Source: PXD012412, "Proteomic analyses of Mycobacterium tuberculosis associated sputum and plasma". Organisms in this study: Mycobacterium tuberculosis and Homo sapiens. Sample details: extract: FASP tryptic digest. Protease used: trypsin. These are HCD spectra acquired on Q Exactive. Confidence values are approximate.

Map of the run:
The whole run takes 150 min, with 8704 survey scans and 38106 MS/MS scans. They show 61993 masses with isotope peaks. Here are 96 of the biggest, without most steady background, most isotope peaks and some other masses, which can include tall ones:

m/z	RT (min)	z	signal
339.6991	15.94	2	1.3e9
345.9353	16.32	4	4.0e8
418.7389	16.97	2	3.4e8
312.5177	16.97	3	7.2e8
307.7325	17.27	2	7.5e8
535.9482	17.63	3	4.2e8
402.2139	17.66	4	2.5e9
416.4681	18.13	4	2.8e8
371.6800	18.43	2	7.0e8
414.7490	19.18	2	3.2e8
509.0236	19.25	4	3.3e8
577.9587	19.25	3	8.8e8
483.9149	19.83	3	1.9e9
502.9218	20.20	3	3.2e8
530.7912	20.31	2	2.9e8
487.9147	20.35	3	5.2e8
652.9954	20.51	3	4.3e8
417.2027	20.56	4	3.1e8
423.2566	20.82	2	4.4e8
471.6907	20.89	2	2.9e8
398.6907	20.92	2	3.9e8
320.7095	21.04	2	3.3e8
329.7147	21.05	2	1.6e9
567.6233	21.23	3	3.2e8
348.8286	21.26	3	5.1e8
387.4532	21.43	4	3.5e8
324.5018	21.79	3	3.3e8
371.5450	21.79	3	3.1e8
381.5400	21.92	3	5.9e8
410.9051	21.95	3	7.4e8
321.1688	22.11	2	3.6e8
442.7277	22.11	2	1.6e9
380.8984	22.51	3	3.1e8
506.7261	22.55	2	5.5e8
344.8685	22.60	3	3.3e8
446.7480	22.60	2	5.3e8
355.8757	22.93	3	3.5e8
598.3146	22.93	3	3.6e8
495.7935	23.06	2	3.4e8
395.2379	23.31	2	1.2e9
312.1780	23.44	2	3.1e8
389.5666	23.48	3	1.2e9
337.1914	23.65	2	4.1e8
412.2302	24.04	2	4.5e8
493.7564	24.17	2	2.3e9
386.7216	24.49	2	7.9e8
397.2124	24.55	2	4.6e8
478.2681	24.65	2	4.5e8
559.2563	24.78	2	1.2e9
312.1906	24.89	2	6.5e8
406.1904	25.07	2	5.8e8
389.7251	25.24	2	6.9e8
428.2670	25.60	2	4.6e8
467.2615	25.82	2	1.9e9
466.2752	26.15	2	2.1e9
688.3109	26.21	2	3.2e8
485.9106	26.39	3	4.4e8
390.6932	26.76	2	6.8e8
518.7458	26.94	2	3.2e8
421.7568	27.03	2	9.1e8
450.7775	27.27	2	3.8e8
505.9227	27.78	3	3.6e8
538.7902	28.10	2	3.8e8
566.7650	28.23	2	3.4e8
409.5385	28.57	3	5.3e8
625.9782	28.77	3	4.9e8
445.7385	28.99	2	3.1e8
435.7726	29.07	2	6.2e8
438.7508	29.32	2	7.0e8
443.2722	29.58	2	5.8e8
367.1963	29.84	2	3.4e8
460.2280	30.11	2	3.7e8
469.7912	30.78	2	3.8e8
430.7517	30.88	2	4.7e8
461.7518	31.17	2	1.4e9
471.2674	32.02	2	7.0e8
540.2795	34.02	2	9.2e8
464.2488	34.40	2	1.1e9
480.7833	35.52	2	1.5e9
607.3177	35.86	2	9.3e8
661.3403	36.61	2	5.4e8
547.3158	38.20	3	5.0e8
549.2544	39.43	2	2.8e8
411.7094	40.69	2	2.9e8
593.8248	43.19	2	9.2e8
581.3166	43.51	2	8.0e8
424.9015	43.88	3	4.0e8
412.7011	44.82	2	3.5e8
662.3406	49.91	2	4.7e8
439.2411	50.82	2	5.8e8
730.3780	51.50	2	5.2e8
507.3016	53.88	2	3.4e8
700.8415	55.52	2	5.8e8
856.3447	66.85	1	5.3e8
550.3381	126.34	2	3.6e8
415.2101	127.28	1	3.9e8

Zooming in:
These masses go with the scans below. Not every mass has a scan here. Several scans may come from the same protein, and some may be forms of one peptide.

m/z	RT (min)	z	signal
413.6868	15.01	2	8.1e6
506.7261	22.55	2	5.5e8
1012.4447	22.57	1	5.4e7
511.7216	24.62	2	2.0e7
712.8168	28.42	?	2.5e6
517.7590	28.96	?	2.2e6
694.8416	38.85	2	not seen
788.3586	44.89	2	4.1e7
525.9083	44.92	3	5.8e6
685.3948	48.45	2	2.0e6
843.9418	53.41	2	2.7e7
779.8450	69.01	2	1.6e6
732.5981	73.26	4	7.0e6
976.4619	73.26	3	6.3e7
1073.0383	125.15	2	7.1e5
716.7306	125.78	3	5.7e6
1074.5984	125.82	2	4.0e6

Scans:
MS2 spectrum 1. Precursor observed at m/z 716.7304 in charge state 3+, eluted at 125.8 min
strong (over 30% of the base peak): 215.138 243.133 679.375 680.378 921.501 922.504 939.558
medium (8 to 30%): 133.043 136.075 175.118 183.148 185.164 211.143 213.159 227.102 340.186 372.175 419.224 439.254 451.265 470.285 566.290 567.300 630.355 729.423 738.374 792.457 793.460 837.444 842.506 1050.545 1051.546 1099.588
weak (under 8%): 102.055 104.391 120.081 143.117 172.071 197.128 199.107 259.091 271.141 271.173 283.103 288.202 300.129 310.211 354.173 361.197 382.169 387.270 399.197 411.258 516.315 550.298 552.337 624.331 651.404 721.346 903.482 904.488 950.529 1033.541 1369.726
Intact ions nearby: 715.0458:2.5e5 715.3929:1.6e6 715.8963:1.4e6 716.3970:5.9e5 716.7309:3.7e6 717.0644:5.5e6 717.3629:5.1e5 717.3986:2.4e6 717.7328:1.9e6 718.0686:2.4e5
Suggested sequence: VLPELVQGNVC[+57.0215]PLVNEVLR (99%)
From: BPI fold-containing family A member 1 (BPIFA1, Q9NP55)
Fragment ions: [(102.055, "imm. E"), (133.043, "imm. C(cam)"), (175.118, "y1"), (185.164, "a2"), (213.159, "b2"), (271.141, "internal GNV"), (271.173, "y2-NH3"), (288.202, "y2"), (300.129, "internal QGN"), (310.211, "b3"), (340.186, "internal LPE"), (387.270, "y3"), (399.197, "internal VQGN"), (411.258, "a4"), (439.254, "b4"), (470.285, "y8++"), (516.315, "y4"), (550.298, "y9++"), (552.337, "b5"), (624.331, "internal PELVQG"), (630.355, "y5"), (651.404, "b6"), (729.423, "y6"), (842.506, "y7"), (939.558, "y8"), (950.529, "b9"), (1099.588, "y9"), (1369.726, "y12")]

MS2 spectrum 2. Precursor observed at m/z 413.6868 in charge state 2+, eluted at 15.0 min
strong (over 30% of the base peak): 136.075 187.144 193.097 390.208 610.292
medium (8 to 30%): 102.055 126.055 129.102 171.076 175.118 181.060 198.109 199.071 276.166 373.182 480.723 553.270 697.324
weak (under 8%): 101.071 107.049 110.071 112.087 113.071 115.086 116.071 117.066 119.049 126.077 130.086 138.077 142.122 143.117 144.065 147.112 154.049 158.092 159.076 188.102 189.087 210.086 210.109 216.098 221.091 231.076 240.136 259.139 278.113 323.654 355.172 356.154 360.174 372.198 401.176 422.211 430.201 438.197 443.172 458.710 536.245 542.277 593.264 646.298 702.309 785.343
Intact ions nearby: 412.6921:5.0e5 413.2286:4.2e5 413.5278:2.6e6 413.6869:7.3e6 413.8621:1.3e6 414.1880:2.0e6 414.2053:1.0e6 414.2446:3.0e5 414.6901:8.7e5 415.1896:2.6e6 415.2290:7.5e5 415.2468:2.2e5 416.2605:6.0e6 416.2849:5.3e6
Suggested sequence: ESGYNTR (99%)
From: Lysozyme C (LYZ, P61626)
Fragment ions: [(102.055, "a1"), (112.087, "imm. R-NH3"), (136.075, "imm. Y"), (158.092, "y1-NH3"), (175.118, "y1"), (188.102, "internal NT-CO"), (189.087, "a2"), (193.097, "internal GY-CO"), (199.071, "b2-H2O"), (216.098, "internal NT"), (221.091, "internal GY"), (259.139, "y2-NH3"), (276.166, "y2"), (278.113, "internal YN"), (372.198, "y3-H2O"), (373.182, "y3-NH3"), (390.208, "y3"), (536.245, "y4-NH3"), (553.270, "y4"), (593.264, "y5-NH3"), (610.292, "y5"), (697.324, "y6")]

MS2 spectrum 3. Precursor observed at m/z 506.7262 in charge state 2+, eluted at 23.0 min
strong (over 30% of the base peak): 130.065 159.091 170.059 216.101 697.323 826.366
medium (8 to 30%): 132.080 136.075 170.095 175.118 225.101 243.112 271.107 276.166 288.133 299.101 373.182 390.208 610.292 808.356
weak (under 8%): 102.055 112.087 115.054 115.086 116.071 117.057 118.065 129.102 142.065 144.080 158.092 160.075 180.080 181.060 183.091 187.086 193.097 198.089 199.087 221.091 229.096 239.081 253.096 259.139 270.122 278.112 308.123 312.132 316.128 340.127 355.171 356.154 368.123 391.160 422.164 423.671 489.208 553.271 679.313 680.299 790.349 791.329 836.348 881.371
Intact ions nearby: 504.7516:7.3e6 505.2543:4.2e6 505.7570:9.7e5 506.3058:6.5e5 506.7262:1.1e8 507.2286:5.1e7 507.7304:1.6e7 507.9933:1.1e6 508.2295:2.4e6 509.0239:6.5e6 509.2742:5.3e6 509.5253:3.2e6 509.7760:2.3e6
Relative to scan 2, this peptide measures about 186.08 Da heavier. The peaks in common include that scan's y1, y2, y3, y4, y5 and y6.
Suggested sequence: WESGYNTR (99%)
From: Lysozyme C (LYZ, P61626)
Fragment ions: [(102.055, "imm. E"), (112.087, "imm. R-NH3"), (136.075, "imm. Y"), (158.092, "y1-NH3"), (159.091, "imm. W"), (175.118, "y1"), (193.097, "internal GY-CO"), (221.091, "internal GY"), (259.139, "y2-NH3"), (276.166, "y2"), (278.112, "internal YN"), (288.133, "a2"), (308.123, "internal SGY"), (316.128, "b2"), (373.182, "y3-NH3"), (390.208, "y3"), (422.164, "internal SGYN"), (553.271, "y4"), (610.292, "y5"), (679.313, "y6-H2O"), (680.299, "y6-NH3"), (697.323, "y6"), (808.356, "y7-H2O"), (826.366, "y7")]

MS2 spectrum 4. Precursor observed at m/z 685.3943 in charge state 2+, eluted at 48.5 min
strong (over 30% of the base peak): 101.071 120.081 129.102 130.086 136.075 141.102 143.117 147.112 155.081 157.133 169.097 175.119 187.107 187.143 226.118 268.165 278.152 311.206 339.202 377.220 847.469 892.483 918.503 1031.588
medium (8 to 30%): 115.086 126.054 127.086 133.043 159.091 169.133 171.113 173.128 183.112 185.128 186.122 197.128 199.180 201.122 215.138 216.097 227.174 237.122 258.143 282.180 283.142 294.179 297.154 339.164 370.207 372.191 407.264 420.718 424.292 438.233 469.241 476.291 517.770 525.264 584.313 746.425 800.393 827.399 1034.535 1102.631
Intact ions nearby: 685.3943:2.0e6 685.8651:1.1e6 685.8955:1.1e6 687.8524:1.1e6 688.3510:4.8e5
Suggested sequence: LGPALATGNVVVMK (99%)
From: Aldehyde dehydrogenase, mitochondrial (ALDH2, P05091)
Fragment ions: [(129.102, "y1-H2O"), (130.086, "y1-NH3"), (143.117, "a2"), (147.112, "y1"), (171.113, "b2"), (226.118, "internal GPA"), (268.165, "b3"), (278.152, "y2"), (282.180, "internal PAL"), (311.206, "a4"), (339.202, "b4"), (370.207, "internal GNVV"), (377.220, "y3"), (476.291, "y4"), (746.425, "y7"), (847.469, "y8"), (918.503, "y9"), (1031.588, "y10"), (1102.631, "y11")]

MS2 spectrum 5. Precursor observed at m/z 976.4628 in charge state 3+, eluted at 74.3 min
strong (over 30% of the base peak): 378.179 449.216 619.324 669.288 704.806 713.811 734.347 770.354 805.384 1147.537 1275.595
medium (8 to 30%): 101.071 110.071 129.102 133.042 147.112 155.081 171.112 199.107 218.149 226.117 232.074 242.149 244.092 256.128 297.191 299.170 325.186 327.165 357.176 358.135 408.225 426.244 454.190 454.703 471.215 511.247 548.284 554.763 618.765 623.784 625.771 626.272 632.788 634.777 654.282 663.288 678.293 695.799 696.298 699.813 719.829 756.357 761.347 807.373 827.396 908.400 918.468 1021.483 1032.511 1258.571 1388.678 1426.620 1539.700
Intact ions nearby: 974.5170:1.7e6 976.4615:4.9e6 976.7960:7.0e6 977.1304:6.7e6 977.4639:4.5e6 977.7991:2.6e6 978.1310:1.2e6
Suggested sequence: TPGAVNAC[+57.0215]HLSC[+57.0215]SALLQDNIADAVAC[+57.0215]AK (99%)
From: Lysozyme C (LYZ, P61626)
Fragment ions: [(101.071, "imm. Q"), (110.071, "imm. H"), (129.102, "y1-H2O"), (133.042, "imm. C(cam)"), (147.112, "y1"), (155.081, "internal PG"), (171.112, "a2"), (199.107, "b2"), (218.149, "y2"), (226.117, "internal PGA"), (232.074, "internal AC[+57.0215]"), (242.149, "internal LQ"), (244.092, "internal QD"), (256.128, "b3"), (299.170, "a4"), (325.186, "internal PGAV"), (327.165, "b4"), (357.176, "internal LQD"), (358.135, "internal QDN"), (378.179, "y3"), (408.225, "b5-H2O"), (449.216, "y4"), (454.703, "b9++"), (471.215, "internal LQDN"), (511.247, "b10++"), (548.284, "y5"), (554.763, "b11++"), (619.324, "y6"), (625.771, "b12-H2O++"), (626.272, "b12-H2O++ M+1"), (634.777, "b12++"), (669.288, "b13-H2O++"), (678.293, "b13++"), (704.806, "b14-H2O++"), (713.811, "b14++"), (734.347, "y7"), (761.347, "b15-H2O++"), (770.354, "b15++"), (805.384, "y8"), (908.400, "b9"), (918.468, "y9"), (1021.483, "b10"), (1032.511, "y10"), (1147.537, "y11"), (1258.571, "y12-NH3"), (1275.595, "y12"), (1388.678, "y13"), (1426.620, "b14"), (1539.700, "b15")]

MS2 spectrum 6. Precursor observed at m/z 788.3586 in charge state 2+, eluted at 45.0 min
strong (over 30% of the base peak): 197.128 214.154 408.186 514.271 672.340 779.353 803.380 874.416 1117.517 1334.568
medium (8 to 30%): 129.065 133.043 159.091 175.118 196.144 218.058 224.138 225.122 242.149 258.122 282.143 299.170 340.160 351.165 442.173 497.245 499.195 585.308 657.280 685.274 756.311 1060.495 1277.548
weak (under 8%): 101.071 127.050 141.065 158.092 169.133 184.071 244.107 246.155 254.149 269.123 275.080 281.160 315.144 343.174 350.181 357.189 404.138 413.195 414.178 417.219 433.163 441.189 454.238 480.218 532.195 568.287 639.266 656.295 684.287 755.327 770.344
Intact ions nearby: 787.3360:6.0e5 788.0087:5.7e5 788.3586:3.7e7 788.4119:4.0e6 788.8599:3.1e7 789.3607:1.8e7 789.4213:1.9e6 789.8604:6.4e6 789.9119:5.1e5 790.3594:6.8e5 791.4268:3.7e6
Suggested sequence: QLGC[+57.0215]GWAMSAPGNAR (99%)
From: Scavenger receptor cysteine-rich domain-containing protein DMBT1 (DMBT1, Q9UGM3)
Fragment ions: [(101.071, "a1"), (133.043, "imm. C(cam)"), (158.092, "y1-NH3"), (159.091, "imm. W"), (175.118, "y1"), (214.154, "a2"), (218.058, "internal GC[+57.0215]"), (224.138, "b2-H2O"), (225.122, "b2-NH3"), (242.149, "b2"), (244.107, "internal GW"), (246.155, "y2"), (258.122, "internal WA"), (269.123, "internal PGN"), (275.080, "internal GC[+57.0215]G"), (281.160, "b3-H2O"), (282.143, "b3-NH3"), (299.170, "b3"), (315.144, "internal GWA"), (340.160, "internal APGN"), (343.174, "y3-NH3"), (404.138, "internal C[+57.0215]GW"), (417.219, "y4"), (441.189, "b4-H2O"), (442.173, "b4-NH3"), (497.245, "y5-NH3"), (499.195, "b5-NH3"), (514.271, "y5"), (568.287, "y6-NH3"), (585.308, "y6"), (672.340, "y7"), (684.287, "b6-H2O"), (685.274, "b6-NH3"), (755.327, "b7-H2O"), (756.311, "b7-NH3"), (779.353, "precursor-H2O++"), (803.380, "y8"), (874.416, "y9"), (1060.495, "y10"), (1117.517, "y11"), (1277.548, "y12"), (1334.568, "y13")]

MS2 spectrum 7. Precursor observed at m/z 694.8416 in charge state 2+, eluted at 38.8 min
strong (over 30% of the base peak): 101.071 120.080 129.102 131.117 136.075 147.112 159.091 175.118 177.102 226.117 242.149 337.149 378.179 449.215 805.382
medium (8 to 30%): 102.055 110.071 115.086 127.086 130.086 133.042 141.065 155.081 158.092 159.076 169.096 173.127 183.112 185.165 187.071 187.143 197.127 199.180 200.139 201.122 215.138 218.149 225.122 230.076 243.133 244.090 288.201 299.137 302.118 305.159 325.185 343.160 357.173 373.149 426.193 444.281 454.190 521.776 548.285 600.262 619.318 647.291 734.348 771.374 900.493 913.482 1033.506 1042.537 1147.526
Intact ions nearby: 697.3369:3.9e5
Relative to scan 5, the neutral mass is about 1538.70 Da lighter. Shared peaks include that scan's y2, y3, y4, y5, y6, y7, y8 and y11.
Suggested sequence: LQDNIADAVAC[+57.0215]AK (99%)
From: Lysozyme C (LYZ, P61626)
Fragment ions: [(101.071, "imm. Q"), (129.102, "y1-H2O"), (130.086, "y1-NH3"), (133.042, "imm. C(cam)"), (147.112, "y1"), (200.139, "y2-H2O"), (201.122, "y2-NH3"), (218.149, "y2"), (225.122, "b2-NH3"), (242.149, "b2"), (343.160, "internal DNI"), (357.173, "b3"), (378.179, "y3"), (449.215, "y4"), (454.190, "b4-NH3"), (548.285, "y5"), (619.318, "y6"), (734.348, "y7"), (805.382, "y8"), (1147.526, "y11")]

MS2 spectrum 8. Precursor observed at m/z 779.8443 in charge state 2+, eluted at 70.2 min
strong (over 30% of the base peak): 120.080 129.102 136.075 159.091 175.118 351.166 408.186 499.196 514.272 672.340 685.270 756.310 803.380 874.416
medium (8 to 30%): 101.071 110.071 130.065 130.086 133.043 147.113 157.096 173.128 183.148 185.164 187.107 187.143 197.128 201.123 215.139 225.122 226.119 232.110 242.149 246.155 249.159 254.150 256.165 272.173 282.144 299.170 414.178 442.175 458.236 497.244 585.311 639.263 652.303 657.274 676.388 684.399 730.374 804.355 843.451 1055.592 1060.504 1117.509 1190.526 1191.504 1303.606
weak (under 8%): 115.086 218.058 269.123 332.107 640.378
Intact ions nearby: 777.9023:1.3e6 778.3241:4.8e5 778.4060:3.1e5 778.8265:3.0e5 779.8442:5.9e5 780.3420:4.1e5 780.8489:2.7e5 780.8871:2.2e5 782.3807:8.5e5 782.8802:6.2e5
Against scan 6, this peptide measures about 17.03 Da lighter. The peaks in common include that scan's y2, y5, y6, y7, y8, y9, y10 and y11. Shifted by that mass: scan 6's b2 to 225.122, b3 to 282.144.
Suggested sequence: [-17.0265]-QLGC[+57.0215]GWAMSAPGNAR (99%)
From: Scavenger receptor cysteine-rich domain-containing protein DMBT1 (DMBT1, Q9UGM3)
Fragment ions: [(101.071, "imm. Q"), (133.043, "imm. C(cam)"), (159.091, "imm. W"), (175.118, "y1"), (197.128, "a2"), (218.058, "internal GC[+57.0215]"), (225.122, "b2"), (226.119, "internal APG"), (246.155, "y2"), (254.150, "a3"), (269.123, "internal PGN"), (282.144, "b3"), (414.178, "a4"), (442.175, "b4"), (497.244, "y5-NH3"), (499.196, "b5"), (514.272, "y5"), (585.311, "y6"), (672.340, "y7"), (685.270, "b6"), (756.310, "b7"), (803.380, "y8"), (874.416, "y9"), (1060.504, "y10"), (1117.509, "y11")]

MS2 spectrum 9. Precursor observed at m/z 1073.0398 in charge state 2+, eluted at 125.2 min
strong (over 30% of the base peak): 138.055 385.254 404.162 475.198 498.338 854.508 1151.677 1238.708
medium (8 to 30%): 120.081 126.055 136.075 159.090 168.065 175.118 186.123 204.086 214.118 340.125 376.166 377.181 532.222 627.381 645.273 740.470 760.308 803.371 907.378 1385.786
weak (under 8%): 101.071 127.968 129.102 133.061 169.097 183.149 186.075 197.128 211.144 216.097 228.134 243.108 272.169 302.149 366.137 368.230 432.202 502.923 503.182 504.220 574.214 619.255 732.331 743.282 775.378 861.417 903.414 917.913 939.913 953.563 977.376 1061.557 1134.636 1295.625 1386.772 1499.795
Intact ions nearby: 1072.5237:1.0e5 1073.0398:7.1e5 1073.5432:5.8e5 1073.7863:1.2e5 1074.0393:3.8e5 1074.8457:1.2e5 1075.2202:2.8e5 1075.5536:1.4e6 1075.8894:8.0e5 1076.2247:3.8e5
Suggested sequence: C[+39.9949]FLAGNNFSPTVNLELPLR (70%)
From: Mucin-4 (MUC4, Q99102), if the peptide is right
Fragment ions: [(120.081, "imm. F"), (175.118, "y1"), (183.149, "internal LP-CO"), (186.123, "internal VN-CO"), (211.144, "internal LP"), (214.118, "internal VN"), (228.134, "internal NL"), (243.108, "internal AGN"), (368.230, "y3-NH3"), (376.166, "a3"), (385.254, "y3"), (404.162, "b3"), (475.198, "b4"), (498.338, "y4"), (532.222, "b5"), (627.381, "y5"), (740.470, "y6"), (743.282, "b7-NH3"), (760.308, "b7"), (854.508, "y7"), (907.378, "b8"), (977.376, "b9-NH3"), (1151.677, "y10"), (1238.708, "y11"), (1385.786, "y12")]

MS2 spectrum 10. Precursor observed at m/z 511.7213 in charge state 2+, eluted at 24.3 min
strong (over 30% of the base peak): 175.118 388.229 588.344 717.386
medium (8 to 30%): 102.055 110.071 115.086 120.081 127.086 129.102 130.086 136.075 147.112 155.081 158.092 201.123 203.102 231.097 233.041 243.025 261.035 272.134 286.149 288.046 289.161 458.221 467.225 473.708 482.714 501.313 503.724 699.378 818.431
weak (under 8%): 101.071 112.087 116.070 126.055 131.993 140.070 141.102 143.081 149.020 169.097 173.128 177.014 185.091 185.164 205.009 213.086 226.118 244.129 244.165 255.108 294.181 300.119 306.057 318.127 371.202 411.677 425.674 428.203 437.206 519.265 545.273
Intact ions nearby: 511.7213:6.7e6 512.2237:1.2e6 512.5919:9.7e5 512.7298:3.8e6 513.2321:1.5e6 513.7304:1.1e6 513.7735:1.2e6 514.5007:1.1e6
Suggested sequence: none found

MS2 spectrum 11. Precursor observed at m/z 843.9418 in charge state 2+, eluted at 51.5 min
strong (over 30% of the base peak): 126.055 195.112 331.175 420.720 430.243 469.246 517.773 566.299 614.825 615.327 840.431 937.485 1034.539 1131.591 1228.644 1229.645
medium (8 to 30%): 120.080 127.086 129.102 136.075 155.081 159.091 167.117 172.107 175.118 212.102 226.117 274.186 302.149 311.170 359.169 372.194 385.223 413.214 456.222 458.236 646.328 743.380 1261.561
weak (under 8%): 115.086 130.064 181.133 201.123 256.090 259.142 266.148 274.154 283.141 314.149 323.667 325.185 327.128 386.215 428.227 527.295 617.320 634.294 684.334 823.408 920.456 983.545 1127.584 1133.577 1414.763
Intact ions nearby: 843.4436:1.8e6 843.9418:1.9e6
Suggested sequence: ARFGQGSGPIVLDDVR (35%)
From: Scavenger receptor cysteine-rich domain-containing protein DMBT1 (DMBT1, Q9UGM3), if the peptide is right
Fragment ions: [(120.080, "imm. F"), (175.118, "y1"), (274.186, "y2"), (372.194, "y3-NH3"), (617.320, "b6"), (983.545, "y9"), (1127.584, "y11")]

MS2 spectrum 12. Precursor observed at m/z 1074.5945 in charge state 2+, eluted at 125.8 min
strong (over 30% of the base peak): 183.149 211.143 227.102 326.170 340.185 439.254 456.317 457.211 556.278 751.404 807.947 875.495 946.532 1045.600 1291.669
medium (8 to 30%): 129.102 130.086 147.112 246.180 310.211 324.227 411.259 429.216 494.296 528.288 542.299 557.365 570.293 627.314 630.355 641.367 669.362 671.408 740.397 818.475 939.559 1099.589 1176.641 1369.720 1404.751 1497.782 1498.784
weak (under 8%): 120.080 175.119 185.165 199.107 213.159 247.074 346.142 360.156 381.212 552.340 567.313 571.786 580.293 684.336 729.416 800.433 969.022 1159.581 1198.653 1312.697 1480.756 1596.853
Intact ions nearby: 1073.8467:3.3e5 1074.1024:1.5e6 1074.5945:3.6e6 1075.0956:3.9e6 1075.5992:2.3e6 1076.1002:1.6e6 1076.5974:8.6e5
Same neutral mass as scan 1, in a different charge state and at about the same time. The peaks in common include scan 1's b4, b5, y1, y5, y6, y8, y9 and y12.
Suggested sequence: VLPELVQGNVC[+57.0215]PLVNEVLR (99%)
From: BPI fold-containing family A member 1 (BPIFA1, Q9NP55)
Fragment ions: [(175.119, "y1"), (185.165, "a2"), (213.159, "b2"), (310.211, "b3"), (411.259, "a4"), (439.254, "b4"), (552.340, "b5"), (630.355, "y5"), (729.416, "y6"), (818.475, "b8-H2O"), (939.559, "y8"), (1099.589, "y9"), (1198.653, "y10"), (1312.697, "y11"), (1369.720, "y12"), (1480.756, "y13-NH3"), (1497.782, "y13"), (1498.784, "y13 M+1"), (1596.853, "y14")]

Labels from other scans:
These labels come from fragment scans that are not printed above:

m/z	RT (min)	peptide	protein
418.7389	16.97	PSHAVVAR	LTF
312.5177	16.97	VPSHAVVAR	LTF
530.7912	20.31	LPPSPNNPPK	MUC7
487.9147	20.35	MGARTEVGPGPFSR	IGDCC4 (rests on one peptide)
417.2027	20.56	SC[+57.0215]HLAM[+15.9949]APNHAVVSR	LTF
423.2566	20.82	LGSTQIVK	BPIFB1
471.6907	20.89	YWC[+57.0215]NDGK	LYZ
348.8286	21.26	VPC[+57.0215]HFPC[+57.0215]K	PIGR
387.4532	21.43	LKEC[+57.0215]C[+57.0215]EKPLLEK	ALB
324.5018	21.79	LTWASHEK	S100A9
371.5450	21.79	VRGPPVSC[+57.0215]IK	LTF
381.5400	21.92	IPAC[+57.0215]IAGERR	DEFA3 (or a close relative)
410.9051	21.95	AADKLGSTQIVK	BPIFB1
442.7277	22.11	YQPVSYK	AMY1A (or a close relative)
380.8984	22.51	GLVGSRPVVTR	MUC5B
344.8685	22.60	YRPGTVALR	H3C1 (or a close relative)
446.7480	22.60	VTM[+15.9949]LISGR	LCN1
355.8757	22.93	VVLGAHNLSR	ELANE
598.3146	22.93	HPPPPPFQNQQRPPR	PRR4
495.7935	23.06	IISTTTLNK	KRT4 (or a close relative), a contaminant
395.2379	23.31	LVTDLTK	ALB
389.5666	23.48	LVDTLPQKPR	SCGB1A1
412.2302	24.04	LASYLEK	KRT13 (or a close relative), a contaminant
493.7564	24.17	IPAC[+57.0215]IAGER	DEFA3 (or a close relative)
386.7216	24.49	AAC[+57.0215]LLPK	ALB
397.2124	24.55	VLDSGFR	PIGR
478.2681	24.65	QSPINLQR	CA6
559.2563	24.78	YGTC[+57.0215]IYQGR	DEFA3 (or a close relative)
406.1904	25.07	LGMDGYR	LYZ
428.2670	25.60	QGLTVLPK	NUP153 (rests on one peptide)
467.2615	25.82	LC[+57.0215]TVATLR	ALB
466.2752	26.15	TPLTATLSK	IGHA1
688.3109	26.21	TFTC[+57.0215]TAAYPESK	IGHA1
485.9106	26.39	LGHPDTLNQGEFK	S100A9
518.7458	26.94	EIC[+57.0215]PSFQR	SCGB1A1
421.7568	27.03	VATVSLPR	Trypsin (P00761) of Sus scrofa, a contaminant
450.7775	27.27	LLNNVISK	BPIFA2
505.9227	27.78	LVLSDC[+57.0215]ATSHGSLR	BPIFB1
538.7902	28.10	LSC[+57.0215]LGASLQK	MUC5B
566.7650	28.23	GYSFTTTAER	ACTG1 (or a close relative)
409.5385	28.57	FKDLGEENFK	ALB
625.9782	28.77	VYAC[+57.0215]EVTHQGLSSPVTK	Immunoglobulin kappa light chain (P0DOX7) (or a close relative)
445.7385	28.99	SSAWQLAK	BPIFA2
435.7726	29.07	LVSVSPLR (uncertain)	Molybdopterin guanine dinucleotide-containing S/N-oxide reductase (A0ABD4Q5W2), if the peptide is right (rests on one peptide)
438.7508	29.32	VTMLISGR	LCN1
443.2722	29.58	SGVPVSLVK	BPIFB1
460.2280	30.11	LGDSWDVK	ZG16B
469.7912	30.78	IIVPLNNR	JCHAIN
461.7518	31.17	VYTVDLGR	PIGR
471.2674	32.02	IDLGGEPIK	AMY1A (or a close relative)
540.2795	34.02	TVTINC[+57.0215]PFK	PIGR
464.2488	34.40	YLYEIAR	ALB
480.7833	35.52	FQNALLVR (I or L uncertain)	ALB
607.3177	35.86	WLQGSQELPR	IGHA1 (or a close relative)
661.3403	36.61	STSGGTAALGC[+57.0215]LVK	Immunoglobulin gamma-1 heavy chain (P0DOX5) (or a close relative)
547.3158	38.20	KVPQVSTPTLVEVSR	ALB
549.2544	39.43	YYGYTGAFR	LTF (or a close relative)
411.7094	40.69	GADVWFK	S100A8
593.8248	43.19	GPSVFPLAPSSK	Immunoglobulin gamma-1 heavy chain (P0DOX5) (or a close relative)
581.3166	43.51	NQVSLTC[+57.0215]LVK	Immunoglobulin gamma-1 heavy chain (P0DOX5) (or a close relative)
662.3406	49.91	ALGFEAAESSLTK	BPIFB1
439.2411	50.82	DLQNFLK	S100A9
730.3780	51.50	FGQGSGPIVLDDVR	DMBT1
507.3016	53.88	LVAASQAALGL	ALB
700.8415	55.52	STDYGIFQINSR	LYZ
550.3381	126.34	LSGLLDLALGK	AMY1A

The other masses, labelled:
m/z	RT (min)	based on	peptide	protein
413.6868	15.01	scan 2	ESGYNTR	LYZ
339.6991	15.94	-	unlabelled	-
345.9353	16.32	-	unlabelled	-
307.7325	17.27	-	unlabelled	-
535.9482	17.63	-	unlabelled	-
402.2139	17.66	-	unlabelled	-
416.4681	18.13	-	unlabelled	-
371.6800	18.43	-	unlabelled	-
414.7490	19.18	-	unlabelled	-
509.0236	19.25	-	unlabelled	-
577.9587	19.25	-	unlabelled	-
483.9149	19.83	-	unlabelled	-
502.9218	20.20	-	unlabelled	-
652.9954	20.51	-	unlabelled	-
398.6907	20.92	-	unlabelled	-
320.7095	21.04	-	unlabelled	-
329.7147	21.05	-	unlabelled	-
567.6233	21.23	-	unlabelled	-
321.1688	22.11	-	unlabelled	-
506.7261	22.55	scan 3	WESGYNTR	LYZ
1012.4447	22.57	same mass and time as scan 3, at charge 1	WESGYNTR	LYZ
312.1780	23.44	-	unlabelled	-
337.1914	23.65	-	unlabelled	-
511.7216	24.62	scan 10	unlabelled	-
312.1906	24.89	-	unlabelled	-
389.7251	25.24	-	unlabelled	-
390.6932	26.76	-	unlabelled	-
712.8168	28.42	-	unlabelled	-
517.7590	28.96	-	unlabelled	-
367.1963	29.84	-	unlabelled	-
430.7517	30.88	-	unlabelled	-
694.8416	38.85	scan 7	LQDNIADAVAC[+57.0215]AK	LYZ
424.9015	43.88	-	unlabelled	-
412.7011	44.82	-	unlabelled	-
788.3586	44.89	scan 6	QLGC[+57.0215]GWAMSAPGNAR	DMBT1
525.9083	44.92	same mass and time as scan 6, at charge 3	QLGC[+57.0215]GWAMSAPGNAR	DMBT1
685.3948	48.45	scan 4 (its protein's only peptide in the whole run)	LGPALATGNVVVMK	ALDH2 (rests on one peptide)
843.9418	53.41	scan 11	ARFGQGSGPIVLDDVR (only a guess)	DMBT1, if the peptide is right
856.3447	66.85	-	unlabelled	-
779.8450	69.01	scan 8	[-17.0265]-QLGC[+57.0215]GWAMSAPGNAR	DMBT1
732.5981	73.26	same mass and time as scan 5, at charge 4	TPGAVNAC[+57.0215]HLSC[+57.0215]SALLQDNIADAVAC[+57.0215]AK	LYZ
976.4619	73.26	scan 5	TPGAVNAC[+57.0215]HLSC[+57.0215]SALLQDNIADAVAC[+57.0215]AK	LYZ
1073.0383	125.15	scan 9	C[+39.9949]FLAGNNFSPTVNLELPLR (uncertain)	MUC4, if the peptide is right
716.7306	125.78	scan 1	VLPELVQGNVC[+57.0215]PLVNEVLR	BPIFA1
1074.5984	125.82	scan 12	VLPELVQGNVC[+57.0215]PLVNEVLR	BPIFA1
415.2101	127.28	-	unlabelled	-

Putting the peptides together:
- Scans 2, 3, 5 and 7: 4 peptides of Lysozyme C (LYZ, P61626). These scans cover residues 52-59 and 88-115 of its 148 residues.